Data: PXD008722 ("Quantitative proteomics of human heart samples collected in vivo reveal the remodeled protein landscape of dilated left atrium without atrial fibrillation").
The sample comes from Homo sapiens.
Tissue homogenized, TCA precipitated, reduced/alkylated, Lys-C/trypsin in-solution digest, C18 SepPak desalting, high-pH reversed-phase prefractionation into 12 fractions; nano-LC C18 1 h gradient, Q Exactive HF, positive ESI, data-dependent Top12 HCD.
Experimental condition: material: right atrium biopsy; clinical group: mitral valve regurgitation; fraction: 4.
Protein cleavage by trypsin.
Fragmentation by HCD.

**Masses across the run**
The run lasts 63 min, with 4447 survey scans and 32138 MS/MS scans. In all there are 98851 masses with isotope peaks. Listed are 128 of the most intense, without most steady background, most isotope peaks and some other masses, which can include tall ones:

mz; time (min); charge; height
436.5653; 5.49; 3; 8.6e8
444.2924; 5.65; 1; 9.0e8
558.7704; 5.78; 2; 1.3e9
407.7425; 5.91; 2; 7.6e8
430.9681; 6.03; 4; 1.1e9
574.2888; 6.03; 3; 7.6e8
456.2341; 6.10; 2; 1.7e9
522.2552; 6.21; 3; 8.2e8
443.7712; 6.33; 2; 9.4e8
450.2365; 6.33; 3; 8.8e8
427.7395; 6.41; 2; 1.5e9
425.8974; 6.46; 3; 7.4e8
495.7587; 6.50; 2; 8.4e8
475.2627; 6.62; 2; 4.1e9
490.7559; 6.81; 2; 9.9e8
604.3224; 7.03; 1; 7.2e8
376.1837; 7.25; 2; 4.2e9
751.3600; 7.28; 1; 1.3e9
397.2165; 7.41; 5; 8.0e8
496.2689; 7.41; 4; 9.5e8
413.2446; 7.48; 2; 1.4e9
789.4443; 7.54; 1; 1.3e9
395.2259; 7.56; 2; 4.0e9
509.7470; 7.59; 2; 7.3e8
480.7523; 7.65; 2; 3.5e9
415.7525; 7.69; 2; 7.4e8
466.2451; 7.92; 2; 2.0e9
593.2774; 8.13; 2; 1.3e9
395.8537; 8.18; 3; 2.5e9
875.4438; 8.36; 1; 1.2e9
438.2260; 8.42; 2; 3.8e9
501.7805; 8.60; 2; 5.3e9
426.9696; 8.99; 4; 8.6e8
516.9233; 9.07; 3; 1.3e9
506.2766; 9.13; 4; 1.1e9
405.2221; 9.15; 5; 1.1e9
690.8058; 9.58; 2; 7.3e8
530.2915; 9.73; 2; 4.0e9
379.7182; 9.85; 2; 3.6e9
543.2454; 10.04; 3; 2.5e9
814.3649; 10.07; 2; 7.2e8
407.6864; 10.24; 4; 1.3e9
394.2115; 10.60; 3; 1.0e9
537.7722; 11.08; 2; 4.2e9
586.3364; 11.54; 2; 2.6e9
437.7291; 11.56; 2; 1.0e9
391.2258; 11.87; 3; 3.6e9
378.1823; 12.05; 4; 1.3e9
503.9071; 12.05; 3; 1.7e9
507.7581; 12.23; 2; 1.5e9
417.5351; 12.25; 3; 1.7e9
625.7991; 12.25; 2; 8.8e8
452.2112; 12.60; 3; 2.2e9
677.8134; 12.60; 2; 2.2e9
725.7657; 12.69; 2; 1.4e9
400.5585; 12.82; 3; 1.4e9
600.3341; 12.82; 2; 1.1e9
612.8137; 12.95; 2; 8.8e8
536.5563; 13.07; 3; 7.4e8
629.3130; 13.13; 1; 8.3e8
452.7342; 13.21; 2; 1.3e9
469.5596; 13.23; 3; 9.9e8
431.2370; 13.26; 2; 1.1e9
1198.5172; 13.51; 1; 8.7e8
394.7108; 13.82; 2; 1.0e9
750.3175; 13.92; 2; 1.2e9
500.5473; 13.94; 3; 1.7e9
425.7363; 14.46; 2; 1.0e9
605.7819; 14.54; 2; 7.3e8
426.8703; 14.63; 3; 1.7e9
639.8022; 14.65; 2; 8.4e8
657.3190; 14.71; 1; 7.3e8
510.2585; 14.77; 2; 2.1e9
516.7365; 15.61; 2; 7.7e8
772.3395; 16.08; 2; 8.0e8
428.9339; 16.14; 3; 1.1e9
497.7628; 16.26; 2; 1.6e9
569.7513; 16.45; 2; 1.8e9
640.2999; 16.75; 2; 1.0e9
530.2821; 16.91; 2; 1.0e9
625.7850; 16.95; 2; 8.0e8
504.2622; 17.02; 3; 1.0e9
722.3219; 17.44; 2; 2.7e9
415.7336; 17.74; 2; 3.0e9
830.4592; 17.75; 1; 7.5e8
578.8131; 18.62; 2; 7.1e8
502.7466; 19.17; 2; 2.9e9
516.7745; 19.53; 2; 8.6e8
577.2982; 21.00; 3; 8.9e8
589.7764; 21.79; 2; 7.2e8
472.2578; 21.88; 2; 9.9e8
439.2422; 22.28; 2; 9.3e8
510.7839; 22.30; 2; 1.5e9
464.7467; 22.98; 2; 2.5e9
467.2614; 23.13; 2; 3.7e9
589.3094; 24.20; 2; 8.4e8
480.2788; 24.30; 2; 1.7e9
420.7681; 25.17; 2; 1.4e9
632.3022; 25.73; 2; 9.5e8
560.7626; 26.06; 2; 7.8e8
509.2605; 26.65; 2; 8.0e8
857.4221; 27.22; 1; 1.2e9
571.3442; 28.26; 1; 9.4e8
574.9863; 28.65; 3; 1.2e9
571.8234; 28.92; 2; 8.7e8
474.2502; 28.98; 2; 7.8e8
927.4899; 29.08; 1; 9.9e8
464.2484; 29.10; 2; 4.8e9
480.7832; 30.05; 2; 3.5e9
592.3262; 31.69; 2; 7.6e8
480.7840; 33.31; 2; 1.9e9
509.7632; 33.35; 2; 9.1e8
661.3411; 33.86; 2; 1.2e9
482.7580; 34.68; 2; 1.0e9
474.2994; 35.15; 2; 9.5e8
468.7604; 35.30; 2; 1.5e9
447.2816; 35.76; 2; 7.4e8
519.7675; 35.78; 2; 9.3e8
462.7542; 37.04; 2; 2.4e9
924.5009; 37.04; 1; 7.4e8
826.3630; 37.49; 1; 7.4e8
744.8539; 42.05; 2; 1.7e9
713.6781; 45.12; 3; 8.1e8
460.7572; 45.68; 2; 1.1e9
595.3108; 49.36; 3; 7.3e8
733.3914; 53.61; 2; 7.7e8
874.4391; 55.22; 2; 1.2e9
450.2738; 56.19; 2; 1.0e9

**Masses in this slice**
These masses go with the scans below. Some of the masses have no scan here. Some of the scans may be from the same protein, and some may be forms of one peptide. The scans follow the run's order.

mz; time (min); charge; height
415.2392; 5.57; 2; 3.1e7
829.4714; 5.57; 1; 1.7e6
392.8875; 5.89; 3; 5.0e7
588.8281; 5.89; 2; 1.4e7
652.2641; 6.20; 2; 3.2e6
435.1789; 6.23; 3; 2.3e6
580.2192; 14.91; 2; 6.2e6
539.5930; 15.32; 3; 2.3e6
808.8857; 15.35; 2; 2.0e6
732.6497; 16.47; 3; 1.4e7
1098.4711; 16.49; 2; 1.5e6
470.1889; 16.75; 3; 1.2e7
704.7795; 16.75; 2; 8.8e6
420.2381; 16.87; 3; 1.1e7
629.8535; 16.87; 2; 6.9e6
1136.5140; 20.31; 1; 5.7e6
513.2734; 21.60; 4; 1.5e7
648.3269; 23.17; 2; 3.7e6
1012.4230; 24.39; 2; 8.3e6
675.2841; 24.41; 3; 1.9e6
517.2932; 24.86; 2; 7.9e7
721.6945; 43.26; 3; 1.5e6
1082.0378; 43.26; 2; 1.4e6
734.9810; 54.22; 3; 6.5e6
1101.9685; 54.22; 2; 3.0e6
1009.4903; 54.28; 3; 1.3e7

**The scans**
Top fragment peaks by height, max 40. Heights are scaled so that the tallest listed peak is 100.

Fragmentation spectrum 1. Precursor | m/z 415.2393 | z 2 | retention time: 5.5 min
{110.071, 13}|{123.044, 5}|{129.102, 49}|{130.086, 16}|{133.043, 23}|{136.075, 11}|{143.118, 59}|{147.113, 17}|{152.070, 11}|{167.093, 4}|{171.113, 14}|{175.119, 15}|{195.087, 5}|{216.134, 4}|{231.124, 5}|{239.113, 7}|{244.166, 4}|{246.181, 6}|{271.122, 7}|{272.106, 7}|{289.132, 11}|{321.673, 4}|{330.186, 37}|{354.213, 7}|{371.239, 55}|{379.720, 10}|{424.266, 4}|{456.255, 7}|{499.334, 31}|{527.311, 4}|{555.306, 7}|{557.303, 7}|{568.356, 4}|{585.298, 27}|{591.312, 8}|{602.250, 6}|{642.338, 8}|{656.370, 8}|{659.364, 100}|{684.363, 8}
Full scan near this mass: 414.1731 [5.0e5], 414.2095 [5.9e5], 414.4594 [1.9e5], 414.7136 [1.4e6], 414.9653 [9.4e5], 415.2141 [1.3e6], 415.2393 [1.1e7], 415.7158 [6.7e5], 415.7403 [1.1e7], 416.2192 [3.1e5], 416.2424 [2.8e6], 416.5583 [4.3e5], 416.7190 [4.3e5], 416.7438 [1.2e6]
Peptide call: AVC[+57.0215]KPVR
Match confidence: 0.99
Assignments: [(133.043, "C(cam) immonium"), (143.118, "a2"), (171.113, "b2"), (175.119, "y1"), (289.132, "internal C[+57.0215]K"), (321.673, "y5-NH3^2+"), (330.186, "y5^2+"), (354.213, "y3-NH3"), (371.239, "y3"), (379.720, "y6^2+"), (499.334, "y4"), (642.338, "y5-NH3"), (659.364, "y5")]

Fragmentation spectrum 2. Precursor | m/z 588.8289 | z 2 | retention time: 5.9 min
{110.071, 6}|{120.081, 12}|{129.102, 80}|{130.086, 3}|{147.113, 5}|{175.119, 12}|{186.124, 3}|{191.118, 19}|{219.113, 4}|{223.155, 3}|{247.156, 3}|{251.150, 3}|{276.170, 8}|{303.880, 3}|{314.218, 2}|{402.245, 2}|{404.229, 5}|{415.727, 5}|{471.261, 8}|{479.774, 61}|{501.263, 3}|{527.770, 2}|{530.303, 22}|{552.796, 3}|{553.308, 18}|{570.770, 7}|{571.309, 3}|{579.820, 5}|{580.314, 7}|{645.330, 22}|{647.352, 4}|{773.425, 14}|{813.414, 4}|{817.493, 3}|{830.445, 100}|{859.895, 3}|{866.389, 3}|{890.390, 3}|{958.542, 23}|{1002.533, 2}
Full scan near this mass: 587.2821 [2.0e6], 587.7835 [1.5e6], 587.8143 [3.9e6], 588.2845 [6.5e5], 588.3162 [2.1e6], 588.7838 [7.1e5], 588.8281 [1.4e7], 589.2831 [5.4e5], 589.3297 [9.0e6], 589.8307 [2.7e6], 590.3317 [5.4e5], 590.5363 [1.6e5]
Peptide call: AFKGKDQQVR
Match confidence: 0.99
Assignments: [(120.081, "F immonium"), (175.119, "y1"), (186.124, "internal KG"), (191.118, "a2"), (219.113, "b2"), (276.170, "internal FK"), (314.218, "internal KGK"), (402.245, "y3"), (404.229, "b4"), (415.727, "y7^2+"), (471.261, "y8-NH3^2+"), (479.774, "y8^2+"), (530.303, "y4"), (553.308, "y9^2+"), (579.820, "p-H2O^2+"), (580.314, "p-NH3^2+"), (645.330, "y5"), (647.352, "b6"), (773.425, "y6"), (813.414, "y7-NH3"), (830.445, "y7"), (958.542, "y8"), (1002.533, "b9")]

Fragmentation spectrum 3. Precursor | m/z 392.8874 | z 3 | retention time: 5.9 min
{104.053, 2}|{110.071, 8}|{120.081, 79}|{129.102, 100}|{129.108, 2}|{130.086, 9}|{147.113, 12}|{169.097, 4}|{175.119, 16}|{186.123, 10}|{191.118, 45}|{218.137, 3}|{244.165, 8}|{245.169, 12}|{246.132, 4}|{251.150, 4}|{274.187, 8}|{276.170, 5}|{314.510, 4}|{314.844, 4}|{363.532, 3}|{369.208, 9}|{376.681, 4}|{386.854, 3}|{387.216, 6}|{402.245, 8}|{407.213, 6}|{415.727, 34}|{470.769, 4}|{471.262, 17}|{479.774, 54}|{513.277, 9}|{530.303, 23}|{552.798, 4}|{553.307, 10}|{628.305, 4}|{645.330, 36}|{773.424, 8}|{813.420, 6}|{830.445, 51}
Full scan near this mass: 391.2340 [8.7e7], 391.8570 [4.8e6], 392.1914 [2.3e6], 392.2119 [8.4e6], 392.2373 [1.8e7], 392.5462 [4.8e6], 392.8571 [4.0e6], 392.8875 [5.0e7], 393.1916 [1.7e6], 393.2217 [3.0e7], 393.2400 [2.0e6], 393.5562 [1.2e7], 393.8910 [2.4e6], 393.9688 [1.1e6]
Same neutral mass as scan 2, in a different charge state and at about the same time. Recurring here: that scan's y3, y4, y5, y6, y7, y7^2+, y8^2+ and y9^2+.
Peptide call: AFKGKDQQVR
Match confidence: 0.99
Assignments: [(120.081, "F immonium"), (175.119, "y1"), (186.123, "internal KG"), (191.118, "a2"), (274.187, "y2"), (276.170, "internal FK"), (369.208, "y9^3+"), (387.216, "y6^2+"), (402.245, "y3"), (407.213, "y7-NH3^2+"), (415.727, "y7^2+"), (470.769, "y8-H2O^2+"), (471.262, "y8-NH3^2+"), (479.774, "y8^2+"), (513.277, "y4-NH3"), (530.303, "y4"), (553.307, "y9^2+"), (628.305, "y5-NH3"), (645.330, "y5"), (773.424, "y6"), (813.420, "y7-NH3"), (830.445, "y7")]

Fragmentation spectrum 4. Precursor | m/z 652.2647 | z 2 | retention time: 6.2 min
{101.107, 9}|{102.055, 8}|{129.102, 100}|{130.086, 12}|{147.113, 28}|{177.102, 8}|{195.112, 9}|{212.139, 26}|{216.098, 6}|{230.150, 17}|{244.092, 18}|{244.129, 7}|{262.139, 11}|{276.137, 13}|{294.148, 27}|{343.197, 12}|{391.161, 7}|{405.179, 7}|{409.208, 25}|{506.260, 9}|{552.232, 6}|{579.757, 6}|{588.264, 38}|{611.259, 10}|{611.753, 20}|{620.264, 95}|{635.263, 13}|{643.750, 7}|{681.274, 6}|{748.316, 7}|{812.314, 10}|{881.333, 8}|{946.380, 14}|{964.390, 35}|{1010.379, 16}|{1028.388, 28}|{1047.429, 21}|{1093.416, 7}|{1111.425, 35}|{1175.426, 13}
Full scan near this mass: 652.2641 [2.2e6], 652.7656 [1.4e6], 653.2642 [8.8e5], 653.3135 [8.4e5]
Peptide call: KM[+15.9949]SEMEEEM[+15.9949]K
Match confidence: 0.99
Assignments: [(101.107, "a1"), (102.055, "E immonium"), (129.102, "y1-H2O"), (130.086, "y1-NH3"), (147.113, "y1"), (212.139, "b2-CH4SO"), (230.150, "y2-CH4SO"), (276.137, "b2"), (294.148, "y2"), (405.179, "y3-H2O"), (552.232, "y4"), (620.264, "p-CH4SO^2+"), (643.750, "p-NH3^2+"), (681.274, "y5"), (748.316, "y6-CH4SO"), (812.314, "y6"), (881.333, "b7"), (946.380, "b8-CH4SO"), (964.390, "y8-CH4SO"), (1010.379, "b8"), (1028.388, "y8"), (1093.416, "b9-CH4SO"), (1111.425, "y9-CH4SO"), (1175.426, "y9")]

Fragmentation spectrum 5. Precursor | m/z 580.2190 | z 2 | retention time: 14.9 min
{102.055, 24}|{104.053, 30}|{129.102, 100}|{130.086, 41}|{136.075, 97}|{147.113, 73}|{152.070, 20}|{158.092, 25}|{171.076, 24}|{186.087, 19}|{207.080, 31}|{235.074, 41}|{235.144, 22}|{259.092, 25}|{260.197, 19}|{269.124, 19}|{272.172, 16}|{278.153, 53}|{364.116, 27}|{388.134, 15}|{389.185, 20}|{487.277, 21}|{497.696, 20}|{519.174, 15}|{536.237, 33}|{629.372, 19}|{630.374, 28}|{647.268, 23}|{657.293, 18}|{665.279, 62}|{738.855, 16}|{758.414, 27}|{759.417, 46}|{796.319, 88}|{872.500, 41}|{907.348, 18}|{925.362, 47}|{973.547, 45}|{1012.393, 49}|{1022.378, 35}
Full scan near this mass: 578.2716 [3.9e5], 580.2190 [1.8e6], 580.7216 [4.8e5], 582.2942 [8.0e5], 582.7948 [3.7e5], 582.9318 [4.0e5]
Peptide call: M[+15.9949]SEMEEEMK
Match confidence: 0.99
Assignments: [(102.055, "E immonium"), (104.053, "M immonium"), (129.102, "y1-H2O"), (130.086, "y1-NH3"), (147.113, "y1"), (171.076, "b2-CH4SO"), (207.080, "a2"), (235.074, "b2"), (259.092, "internal EE"), (278.153, "y2"), (364.116, "b3"), (388.134, "internal EEE"), (389.185, "y3-H2O"), (497.696, "y8-H2O^2+"), (519.174, "internal EMEE"), (536.237, "y4"), (647.268, "y5-H2O"), (665.279, "y5"), (796.319, "y6"), (907.348, "y7-H2O"), (925.362, "y7"), (1012.393, "y8")]

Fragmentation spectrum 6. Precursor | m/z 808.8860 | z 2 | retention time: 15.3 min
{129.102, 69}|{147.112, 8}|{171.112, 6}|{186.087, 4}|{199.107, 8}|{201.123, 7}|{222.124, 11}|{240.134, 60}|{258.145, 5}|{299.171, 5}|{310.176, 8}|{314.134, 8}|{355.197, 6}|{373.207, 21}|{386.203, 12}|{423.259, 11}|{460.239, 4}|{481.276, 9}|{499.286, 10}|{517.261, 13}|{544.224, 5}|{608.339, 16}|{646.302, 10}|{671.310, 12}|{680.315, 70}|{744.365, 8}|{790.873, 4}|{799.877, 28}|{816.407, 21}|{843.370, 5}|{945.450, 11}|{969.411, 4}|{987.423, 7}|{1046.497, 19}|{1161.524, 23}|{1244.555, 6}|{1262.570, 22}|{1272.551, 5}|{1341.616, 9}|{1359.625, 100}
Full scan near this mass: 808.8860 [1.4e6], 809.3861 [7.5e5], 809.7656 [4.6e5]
Peptide call: EKPTDTEGLEGSPEK
Match confidence: 0.99
Assignments: [(129.102, "y1-H2O"), (147.112, "y1"), (171.112, "internal GL"), (199.107, "internal PT"), (240.134, "b2-H2O"), (258.145, "b2"), (314.134, "internal PTD"), (355.197, "b3"), (373.207, "y3"), (460.239, "y4"), (517.261, "y5"), (544.224, "internal PTDTE"), (646.302, "y6"), (671.310, "b13^2+"), (680.315, "y13^2+"), (744.365, "y14^2+"), (799.877, "p-H2O^2+"), (816.407, "y8"), (945.450, "y9"), (1046.497, "y10"), (1161.524, "y11"), (1244.555, "b12"), (1262.570, "y12"), (1341.616, "b13"), (1359.625, "y13")]

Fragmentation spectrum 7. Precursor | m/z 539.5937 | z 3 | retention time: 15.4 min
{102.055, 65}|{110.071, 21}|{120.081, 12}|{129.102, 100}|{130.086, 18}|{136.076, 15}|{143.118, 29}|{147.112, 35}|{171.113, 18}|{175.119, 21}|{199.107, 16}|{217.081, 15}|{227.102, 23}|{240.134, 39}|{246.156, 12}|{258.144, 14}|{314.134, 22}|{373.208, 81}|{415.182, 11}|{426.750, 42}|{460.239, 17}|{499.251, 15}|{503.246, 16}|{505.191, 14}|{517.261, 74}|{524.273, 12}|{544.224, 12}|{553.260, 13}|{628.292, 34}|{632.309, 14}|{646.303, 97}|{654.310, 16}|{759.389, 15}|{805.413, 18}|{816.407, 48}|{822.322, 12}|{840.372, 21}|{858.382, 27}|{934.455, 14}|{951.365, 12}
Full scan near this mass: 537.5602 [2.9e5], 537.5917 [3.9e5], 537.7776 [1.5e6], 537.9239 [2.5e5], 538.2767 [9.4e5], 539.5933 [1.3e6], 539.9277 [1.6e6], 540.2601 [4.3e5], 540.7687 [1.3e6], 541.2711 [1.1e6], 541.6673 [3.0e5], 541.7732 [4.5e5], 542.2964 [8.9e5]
The same neutral mass as scan 6, at another charge and at about the same time. The peaks in common include scan 6's b2, y1, y3, y4, y5, y6 and y8.
Peptide call: EKPTDTEGLEGSPEK
Match confidence: 0.99
Assignments: [(102.055, "a1"), (129.102, "y1-H2O"), (130.086, "y1-NH3"), (143.118, "internal GL-CO"), (147.112, "y1"), (171.113, "internal GL"), (199.107, "internal PT"), (217.081, "internal TD"), (227.102, "internal PE"), (240.134, "b2-H2O"), (258.144, "b2"), (314.134, "internal PTD"), (373.208, "y3"), (415.182, "internal PTDT"), (460.239, "y4"), (499.251, "y5-H2O"), (517.261, "y5"), (544.224, "internal PTDTE"), (553.260, "b5-H2O"), (628.292, "y6-H2O"), (646.303, "y6"), (654.310, "b6-H2O"), (759.389, "y7"), (816.407, "y8"), (840.372, "b8-H2O"), (858.382, "b8")]

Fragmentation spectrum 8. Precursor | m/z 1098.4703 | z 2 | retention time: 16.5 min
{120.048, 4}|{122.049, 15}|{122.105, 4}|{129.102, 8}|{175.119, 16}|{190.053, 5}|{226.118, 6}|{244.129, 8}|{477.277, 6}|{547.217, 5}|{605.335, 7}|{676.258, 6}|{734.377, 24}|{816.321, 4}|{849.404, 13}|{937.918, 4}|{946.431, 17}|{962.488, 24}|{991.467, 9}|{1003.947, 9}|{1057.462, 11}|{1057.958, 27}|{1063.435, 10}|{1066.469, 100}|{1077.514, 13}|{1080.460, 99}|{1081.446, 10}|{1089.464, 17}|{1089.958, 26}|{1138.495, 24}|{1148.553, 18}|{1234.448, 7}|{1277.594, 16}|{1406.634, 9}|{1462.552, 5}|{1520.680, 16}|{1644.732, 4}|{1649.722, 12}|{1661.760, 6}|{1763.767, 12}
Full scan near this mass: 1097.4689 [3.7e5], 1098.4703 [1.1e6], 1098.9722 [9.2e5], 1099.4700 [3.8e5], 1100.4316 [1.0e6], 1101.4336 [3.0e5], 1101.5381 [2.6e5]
Peptide call: [+42.0106]-M[+15.9949]DKNENEEADLDEQSSKR
Match confidence: 0.99
Assignments: [(175.119, "y1"), (190.053, "b1"), (244.129, "internal DK"), (477.277, "y4"), (547.217, "b4"), (605.335, "y5"), (676.258, "b5"), (734.377, "y6"), (849.404, "y7"), (937.918, "y16-NH3^2+"), (946.431, "y16^2+"), (962.488, "y8"), (1003.947, "y17^2+"), (1066.469, "p-CH4SO^2+"), (1077.514, "y9"), (1089.464, "p-H2O^2+"), (1089.958, "p-NH3^2+"), (1148.553, "y10"), (1234.448, "b10"), (1277.594, "y11"), (1406.634, "y12"), (1462.552, "b12"), (1520.680, "y13"), (1649.722, "y14"), (1763.767, "y15")]

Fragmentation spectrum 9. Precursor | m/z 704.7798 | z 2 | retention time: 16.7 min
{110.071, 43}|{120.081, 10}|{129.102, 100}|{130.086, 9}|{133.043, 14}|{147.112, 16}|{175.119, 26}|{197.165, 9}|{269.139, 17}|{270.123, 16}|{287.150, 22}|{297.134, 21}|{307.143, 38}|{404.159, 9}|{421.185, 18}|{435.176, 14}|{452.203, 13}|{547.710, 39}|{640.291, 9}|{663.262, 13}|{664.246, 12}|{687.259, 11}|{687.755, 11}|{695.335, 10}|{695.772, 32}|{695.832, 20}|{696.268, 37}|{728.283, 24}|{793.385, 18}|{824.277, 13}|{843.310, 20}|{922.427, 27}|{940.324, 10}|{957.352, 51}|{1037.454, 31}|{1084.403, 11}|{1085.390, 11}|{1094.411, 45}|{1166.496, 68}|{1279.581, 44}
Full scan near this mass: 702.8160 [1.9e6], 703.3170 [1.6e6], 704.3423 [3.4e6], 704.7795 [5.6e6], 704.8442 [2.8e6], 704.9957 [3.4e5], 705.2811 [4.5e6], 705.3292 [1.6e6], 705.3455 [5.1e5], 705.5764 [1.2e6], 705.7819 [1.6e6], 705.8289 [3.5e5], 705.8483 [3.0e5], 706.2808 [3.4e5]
Peptide call: QWHNDC[+57.0215]FNC[+57.0215]K
Match confidence: 0.99
Assignments: [(110.071, "H immonium"), (120.081, "F immonium"), (129.102, "y1-H2O"), (130.086, "y1-NH3"), (133.043, "C(cam) immonium"), (147.112, "y1"), (287.150, "a2"), (297.134, "b2-H2O"), (307.143, "y2"), (404.159, "y3-NH3"), (421.185, "y3"), (435.176, "b3-NH3"), (452.203, "b3"), (547.710, "y8^2+"), (663.262, "b5-H2O"), (664.246, "b5-NH3"), (695.772, "p-H2O^2+"), (696.268, "p-NH3^2+"), (728.283, "y5"), (824.277, "b6-NH3"), (843.310, "y6"), (940.324, "y7-NH3"), (957.352, "y7"), (1084.403, "b8-H2O"), (1085.390, "b8-NH3"), (1094.411, "y8")]

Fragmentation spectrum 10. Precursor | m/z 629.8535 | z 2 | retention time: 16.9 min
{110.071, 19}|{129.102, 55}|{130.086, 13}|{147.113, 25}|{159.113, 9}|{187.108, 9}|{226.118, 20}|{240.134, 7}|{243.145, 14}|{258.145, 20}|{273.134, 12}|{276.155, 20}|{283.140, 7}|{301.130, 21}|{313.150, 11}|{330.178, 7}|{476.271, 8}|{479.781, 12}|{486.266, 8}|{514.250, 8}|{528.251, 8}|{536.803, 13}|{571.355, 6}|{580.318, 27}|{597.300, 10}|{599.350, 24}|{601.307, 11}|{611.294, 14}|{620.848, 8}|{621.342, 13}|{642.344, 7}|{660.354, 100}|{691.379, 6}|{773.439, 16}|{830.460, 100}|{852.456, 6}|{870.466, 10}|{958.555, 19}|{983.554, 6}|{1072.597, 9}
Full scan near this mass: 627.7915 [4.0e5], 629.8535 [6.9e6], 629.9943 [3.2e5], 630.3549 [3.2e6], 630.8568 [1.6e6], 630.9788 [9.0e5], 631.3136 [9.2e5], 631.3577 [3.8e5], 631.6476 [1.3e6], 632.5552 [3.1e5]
Peptide call: VSNKGLPSSIEK
Match confidence: 0.99
Assignments: [(129.102, "y1-H2O"), (130.086, "y1-NH3"), (147.113, "y1"), (159.113, "a2"), (187.108, "b2"), (243.145, "internal NK"), (258.145, "y2-H2O"), (276.155, "y2"), (283.140, "b3-H2O"), (330.178, "internal SNK"), (476.271, "y4"), (479.781, "y9^2+"), (486.266, "b5"), (514.250, "internal PSSIE"), (536.803, "y10^2+"), (571.355, "a6"), (580.318, "y11^2+"), (599.350, "b6"), (620.848, "p-H2O^2+"), (621.342, "p-NH3^2+"), (642.344, "y6-H2O"), (660.354, "y6"), (773.439, "y7"), (830.460, "y8"), (852.456, "b9-H2O"), (870.466, "b9"), (958.555, "y9"), (983.554, "b10"), (1072.597, "y10")]

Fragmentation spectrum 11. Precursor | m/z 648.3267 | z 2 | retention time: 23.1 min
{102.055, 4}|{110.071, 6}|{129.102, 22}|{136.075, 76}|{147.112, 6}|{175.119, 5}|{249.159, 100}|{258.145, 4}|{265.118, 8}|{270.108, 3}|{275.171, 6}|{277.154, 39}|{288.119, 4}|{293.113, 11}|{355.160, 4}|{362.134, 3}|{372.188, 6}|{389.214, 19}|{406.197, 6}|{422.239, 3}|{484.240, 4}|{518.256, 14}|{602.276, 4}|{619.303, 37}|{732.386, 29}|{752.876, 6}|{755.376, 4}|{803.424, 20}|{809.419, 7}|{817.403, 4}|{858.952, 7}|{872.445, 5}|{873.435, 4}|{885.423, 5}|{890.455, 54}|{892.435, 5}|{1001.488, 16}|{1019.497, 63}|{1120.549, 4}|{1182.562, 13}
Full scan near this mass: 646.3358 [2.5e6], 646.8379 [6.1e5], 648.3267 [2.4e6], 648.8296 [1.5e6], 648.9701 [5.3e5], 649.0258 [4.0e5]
Peptide call: LYESALTENQK
Match confidence: 0.99
Assignments: [(102.055, "E immonium"), (129.102, "y1-H2O"), (136.075, "Y immonium"), (147.112, "y1"), (249.159, "a2"), (258.145, "y2-NH3"), (265.118, "internal YE-CO"), (270.108, "internal ESA-H2O"), (275.171, "y2"), (277.154, "b2"), (288.119, "internal ESA"), (293.113, "internal YE"), (372.188, "y3-NH3"), (389.214, "y3"), (406.197, "b3"), (518.256, "y4"), (602.276, "y5-NH3"), (619.303, "y5"), (732.386, "y6"), (803.424, "y7"), (872.445, "y8-H2O"), (873.435, "y8-NH3"), (890.455, "y8"), (1001.488, "y9-H2O"), (1019.497, "y9"), (1182.562, "y10")]

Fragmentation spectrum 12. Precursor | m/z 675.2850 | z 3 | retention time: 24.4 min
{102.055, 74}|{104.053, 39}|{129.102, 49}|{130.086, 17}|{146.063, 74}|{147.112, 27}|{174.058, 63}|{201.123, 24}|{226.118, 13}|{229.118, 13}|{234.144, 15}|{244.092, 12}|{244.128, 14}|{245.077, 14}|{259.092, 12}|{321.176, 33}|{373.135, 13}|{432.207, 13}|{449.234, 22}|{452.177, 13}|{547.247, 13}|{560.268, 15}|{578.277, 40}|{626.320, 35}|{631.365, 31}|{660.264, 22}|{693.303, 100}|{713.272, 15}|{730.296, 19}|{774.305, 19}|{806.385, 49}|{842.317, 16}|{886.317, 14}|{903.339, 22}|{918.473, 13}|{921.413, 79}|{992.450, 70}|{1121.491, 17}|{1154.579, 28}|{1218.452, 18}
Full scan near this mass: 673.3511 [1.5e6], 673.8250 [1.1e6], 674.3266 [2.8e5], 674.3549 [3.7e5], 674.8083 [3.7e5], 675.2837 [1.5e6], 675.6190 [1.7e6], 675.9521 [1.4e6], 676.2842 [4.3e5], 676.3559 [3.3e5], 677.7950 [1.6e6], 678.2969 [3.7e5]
Peptide call: [+42.0106]-MDKNENEEADLDEQSSK
Match confidence: 0.99
Assignments: [(102.055, "E immonium"), (104.053, "M immonium"), (129.102, "y1-H2O"), (130.086, "y1-NH3"), (146.063, "a1"), (147.112, "y1"), (174.058, "b1"), (201.123, "internal DL-CO"), (229.118, "internal DL"), (234.144, "y2"), (244.092, "internal NE"), (244.128, "internal DK"), (245.077, "internal DE"), (259.092, "internal EE"), (321.176, "y3"), (373.135, "internal ENE"), (432.207, "y4-NH3"), (449.234, "y4"), (452.177, "b7^2+"), (560.268, "y5-H2O"), (578.277, "y5"), (660.264, "b5"), (693.303, "y6"), (774.305, "b6"), (806.385, "y7"), (886.317, "b7-NH3"), (921.413, "y8"), (992.450, "y9"), (1121.491, "y10"), (1218.452, "b10")]

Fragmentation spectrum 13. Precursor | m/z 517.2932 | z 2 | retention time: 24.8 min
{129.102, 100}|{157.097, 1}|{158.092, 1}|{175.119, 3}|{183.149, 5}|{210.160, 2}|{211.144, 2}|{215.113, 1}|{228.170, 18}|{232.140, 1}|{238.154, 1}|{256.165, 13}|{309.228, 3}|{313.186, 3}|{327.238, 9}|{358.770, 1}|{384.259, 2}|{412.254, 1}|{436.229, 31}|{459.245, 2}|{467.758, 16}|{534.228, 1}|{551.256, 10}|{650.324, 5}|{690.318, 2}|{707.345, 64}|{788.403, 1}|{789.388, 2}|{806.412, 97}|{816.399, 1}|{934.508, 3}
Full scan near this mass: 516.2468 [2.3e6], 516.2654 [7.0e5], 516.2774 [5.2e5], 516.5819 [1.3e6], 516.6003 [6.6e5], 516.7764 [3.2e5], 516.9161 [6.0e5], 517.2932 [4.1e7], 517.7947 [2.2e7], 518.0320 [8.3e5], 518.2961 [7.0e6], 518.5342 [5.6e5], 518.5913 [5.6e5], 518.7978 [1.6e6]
Peptide call: KVIPGSYNR
Match confidence: 0.40
Other candidates: anything else, probability 0.60
Assignments: [(158.092, "y1-NH3"), (175.119, "y1"), (210.160, "b2-H2O"), (211.144, "b2-NH3"), (228.170, "b2"), (788.403, "y7-H2O"), (789.388, "y7-NH3"), (806.412, "y7")]

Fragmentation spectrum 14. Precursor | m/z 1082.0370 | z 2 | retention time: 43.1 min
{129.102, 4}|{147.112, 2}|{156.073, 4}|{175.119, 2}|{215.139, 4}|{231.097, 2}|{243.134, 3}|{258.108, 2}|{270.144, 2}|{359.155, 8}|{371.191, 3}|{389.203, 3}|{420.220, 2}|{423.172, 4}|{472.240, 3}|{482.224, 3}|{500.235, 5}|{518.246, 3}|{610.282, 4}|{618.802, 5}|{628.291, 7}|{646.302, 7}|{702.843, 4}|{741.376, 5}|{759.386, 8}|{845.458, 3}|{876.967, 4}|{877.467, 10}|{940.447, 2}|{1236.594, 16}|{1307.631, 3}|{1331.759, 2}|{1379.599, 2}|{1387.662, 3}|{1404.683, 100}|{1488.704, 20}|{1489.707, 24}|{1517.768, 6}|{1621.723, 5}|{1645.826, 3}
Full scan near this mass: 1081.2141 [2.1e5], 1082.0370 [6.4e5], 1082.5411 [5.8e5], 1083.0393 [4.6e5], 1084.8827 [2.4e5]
Peptide call: SSITEQIPAPAQNTFSASSAR
Match confidence: 0.90
Assignments: [(175.119, "y1"), (215.139, "internal IT"), (231.097, "internal TE"), (258.108, "internal EQ"), (270.144, "b3-H2O"), (359.155, "internal TEQ"), (371.191, "b4-H2O"), (389.203, "b4"), (420.220, "y4"), (472.240, "internal ITEQ"), (500.235, "b5-H2O"), (518.246, "b5"), (610.282, "y12-NH3^2+"), (618.802, "y12^2+"), (628.291, "b6-H2O"), (646.302, "b6"), (702.843, "y14^2+"), (741.376, "b7-H2O"), (759.386, "b7"), (940.447, "y9"), (1236.594, "y12"), (1307.631, "y13"), (1387.662, "y14-NH3"), (1404.683, "y14"), (1517.768, "y15"), (1645.826, "y16")]

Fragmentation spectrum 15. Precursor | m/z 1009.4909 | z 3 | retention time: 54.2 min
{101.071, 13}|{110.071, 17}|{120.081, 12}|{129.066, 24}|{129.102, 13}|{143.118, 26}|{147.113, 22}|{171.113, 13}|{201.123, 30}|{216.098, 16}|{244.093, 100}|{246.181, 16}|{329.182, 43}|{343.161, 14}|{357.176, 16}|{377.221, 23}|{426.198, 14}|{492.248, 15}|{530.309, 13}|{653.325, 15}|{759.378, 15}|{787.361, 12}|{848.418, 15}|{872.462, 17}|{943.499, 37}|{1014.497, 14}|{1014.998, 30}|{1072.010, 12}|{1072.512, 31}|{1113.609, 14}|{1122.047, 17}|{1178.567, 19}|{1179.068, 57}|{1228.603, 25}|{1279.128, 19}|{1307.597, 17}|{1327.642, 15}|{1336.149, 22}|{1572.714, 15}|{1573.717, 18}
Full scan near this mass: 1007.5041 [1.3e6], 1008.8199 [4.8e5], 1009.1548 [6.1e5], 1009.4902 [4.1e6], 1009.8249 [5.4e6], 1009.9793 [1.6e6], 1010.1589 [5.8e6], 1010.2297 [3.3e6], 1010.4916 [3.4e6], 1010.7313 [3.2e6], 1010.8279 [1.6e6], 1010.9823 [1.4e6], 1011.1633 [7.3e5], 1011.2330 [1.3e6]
Peptide call: GADINTVNVDGLTALHQAC[+57.0215]IDENLDMVK
Match confidence: 0.90
Assignments: [(101.071, "a2"), (110.071, "H immonium"), (129.066, "b2"), (129.102, "y1-H2O"), (143.118, "internal GL-CO"), (147.113, "y1"), (171.113, "internal GL"), (201.123, "internal TV"), (216.098, "a3"), (244.093, "b3"), (246.181, "y2"), (329.182, "a4"), (343.161, "internal DIN"), (357.176, "b4"), (377.221, "y3"), (492.248, "y4"), (653.325, "b7-H2O"), (848.418, "y7"), (1014.497, "y18^2+"), (1014.998, "y18^2+ 13C"), (1072.010, "y19^2+"), (1072.512, "y19^2+ 13C"), (1178.567, "y21^2+"), (1307.597, "y11"), (1572.714, "y13"), (1573.717, "y13 13C")]

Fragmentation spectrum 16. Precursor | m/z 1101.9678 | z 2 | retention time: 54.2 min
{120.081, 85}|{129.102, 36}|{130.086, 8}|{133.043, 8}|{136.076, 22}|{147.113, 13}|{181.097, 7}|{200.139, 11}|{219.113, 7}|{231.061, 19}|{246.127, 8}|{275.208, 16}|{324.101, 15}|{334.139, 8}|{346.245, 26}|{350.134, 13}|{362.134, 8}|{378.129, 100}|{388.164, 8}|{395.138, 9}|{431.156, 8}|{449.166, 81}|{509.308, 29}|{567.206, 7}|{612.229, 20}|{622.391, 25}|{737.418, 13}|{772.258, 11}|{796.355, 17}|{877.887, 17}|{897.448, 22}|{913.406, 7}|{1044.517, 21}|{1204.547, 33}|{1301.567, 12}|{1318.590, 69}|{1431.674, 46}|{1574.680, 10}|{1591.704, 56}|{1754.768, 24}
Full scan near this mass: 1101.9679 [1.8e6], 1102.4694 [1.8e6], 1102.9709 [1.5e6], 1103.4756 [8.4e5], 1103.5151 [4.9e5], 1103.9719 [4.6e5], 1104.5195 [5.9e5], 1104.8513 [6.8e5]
Peptide call: DDFAYC[+57.0215]LNC[+57.0215]FC[+57.0215]DLYAKK
Match confidence: 0.99
Assignments: [(120.081, "F immonium"), (129.102, "y1-H2O"), (130.086, "y1-NH3"), (133.043, "C(cam) immonium"), (136.076, "Y immonium"), (147.113, "y1"), (200.139, "internal AK"), (219.113, "internal FA"), (231.061, "b2"), (275.208, "y2"), (324.101, "internal YC[+57.0215]"), (334.139, "internal DFA"), (346.245, "y3"), (350.134, "a3"), (378.129, "b3"), (388.164, "internal C[+57.0215]LN"), (395.138, "internal AYC[+57.0215]"), (431.156, "b4-H2O"), (449.166, "b4"), (509.308, "y4"), (612.229, "b5"), (622.391, "y5"), (737.418, "y6"), (772.258, "b6"), (796.355, "y12^2+"), (877.887, "y13^2+"), (897.448, "y7"), (913.406, "y14^2+"), (1044.517, "y8"), (1204.547, "y9"), (1301.567, "y10-NH3"), (1318.590, "y10"), (1431.674, "y11"), (1574.680, "y12-NH3"), (1591.704, "y12"), (1754.768, "y13")]

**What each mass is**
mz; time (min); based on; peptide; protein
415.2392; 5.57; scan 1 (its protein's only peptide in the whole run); AVC[+57.0215]KPVR; C2 (rests on one peptide)
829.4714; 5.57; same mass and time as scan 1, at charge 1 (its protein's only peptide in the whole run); AVC[+57.0215]KPVR; C2 (rests on one peptide)
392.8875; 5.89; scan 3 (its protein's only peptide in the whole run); AFKGKDQQVR; BCAT2 (rests on one peptide)
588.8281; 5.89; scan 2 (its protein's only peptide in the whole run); AFKGKDQQVR; BCAT2 (rests on one peptide)
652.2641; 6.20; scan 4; KM[+15.9949]SEMEEEM[+15.9949]K; PPP1R12B
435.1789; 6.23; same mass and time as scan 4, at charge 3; KM[+15.9949]SEMEEEM[+15.9949]K; PPP1R12B
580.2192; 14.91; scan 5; M[+15.9949]SEMEEEMK; PPP1R12B
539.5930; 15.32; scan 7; EKPTDTEGLEGSPEK; PPP1R12B
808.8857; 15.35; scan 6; EKPTDTEGLEGSPEK; PPP1R12B
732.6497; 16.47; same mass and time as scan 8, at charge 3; [+42.0106]-M[+15.9949]DKNENEEADLDEQSSKR; PPP1R12B
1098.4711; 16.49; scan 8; [+42.0106]-M[+15.9949]DKNENEEADLDEQSSKR; PPP1R12B
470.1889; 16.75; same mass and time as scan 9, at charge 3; QWHNDC[+57.0215]FNC[+57.0215]K; FHL2
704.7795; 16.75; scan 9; QWHNDC[+57.0215]FNC[+57.0215]K; FHL2
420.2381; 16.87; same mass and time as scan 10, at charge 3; VSNKGLPSSIEK; IGHG4
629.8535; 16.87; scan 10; VSNKGLPSSIEK; IGHG4
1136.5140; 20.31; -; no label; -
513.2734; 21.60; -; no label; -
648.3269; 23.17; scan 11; LYESALTENQK; PPP1R12B
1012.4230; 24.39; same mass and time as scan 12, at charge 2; [+42.0106]-MDKNENEEADLDEQSSK; PPP1R12B
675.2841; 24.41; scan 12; [+42.0106]-MDKNENEEADLDEQSSK; PPP1R12B
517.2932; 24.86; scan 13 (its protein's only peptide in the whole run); KVIPGSYNR (only a guess); MXRA5, if the peptide is right (rests on one peptide)
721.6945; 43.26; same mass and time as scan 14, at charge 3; SSITEQIPAPAQNTFSASSAR; PPP1R12B
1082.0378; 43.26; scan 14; SSITEQIPAPAQNTFSASSAR; PPP1R12B
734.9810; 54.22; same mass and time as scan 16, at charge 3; DDFAYC[+57.0215]LNC[+57.0215]FC[+57.0215]DLYAKK; FHL2
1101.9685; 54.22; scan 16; DDFAYC[+57.0215]LNC[+57.0215]FC[+57.0215]DLYAKK; FHL2
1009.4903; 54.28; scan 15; GADINTVNVDGLTALHQAC[+57.0215]IDENLDMVK; PPP1R12B

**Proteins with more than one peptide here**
- Scans 4, 5, 6, 7, 8, 11, 12, 14 and 15: 8 peptides of Protein phosphatase 1 regulatory subunit 12B (PPP1R12B, O60237). These scans cover residues 81-108, 397-417, 676-690, 775-792, 885-895 and 945-954 of its 982 residues.
- Scans 9 and 16: 2 peptides of Four and a half LIM domains protein 2 (FHL2, Q14192). These scans cover residues 204-220 and 243-252 of its 279 residues.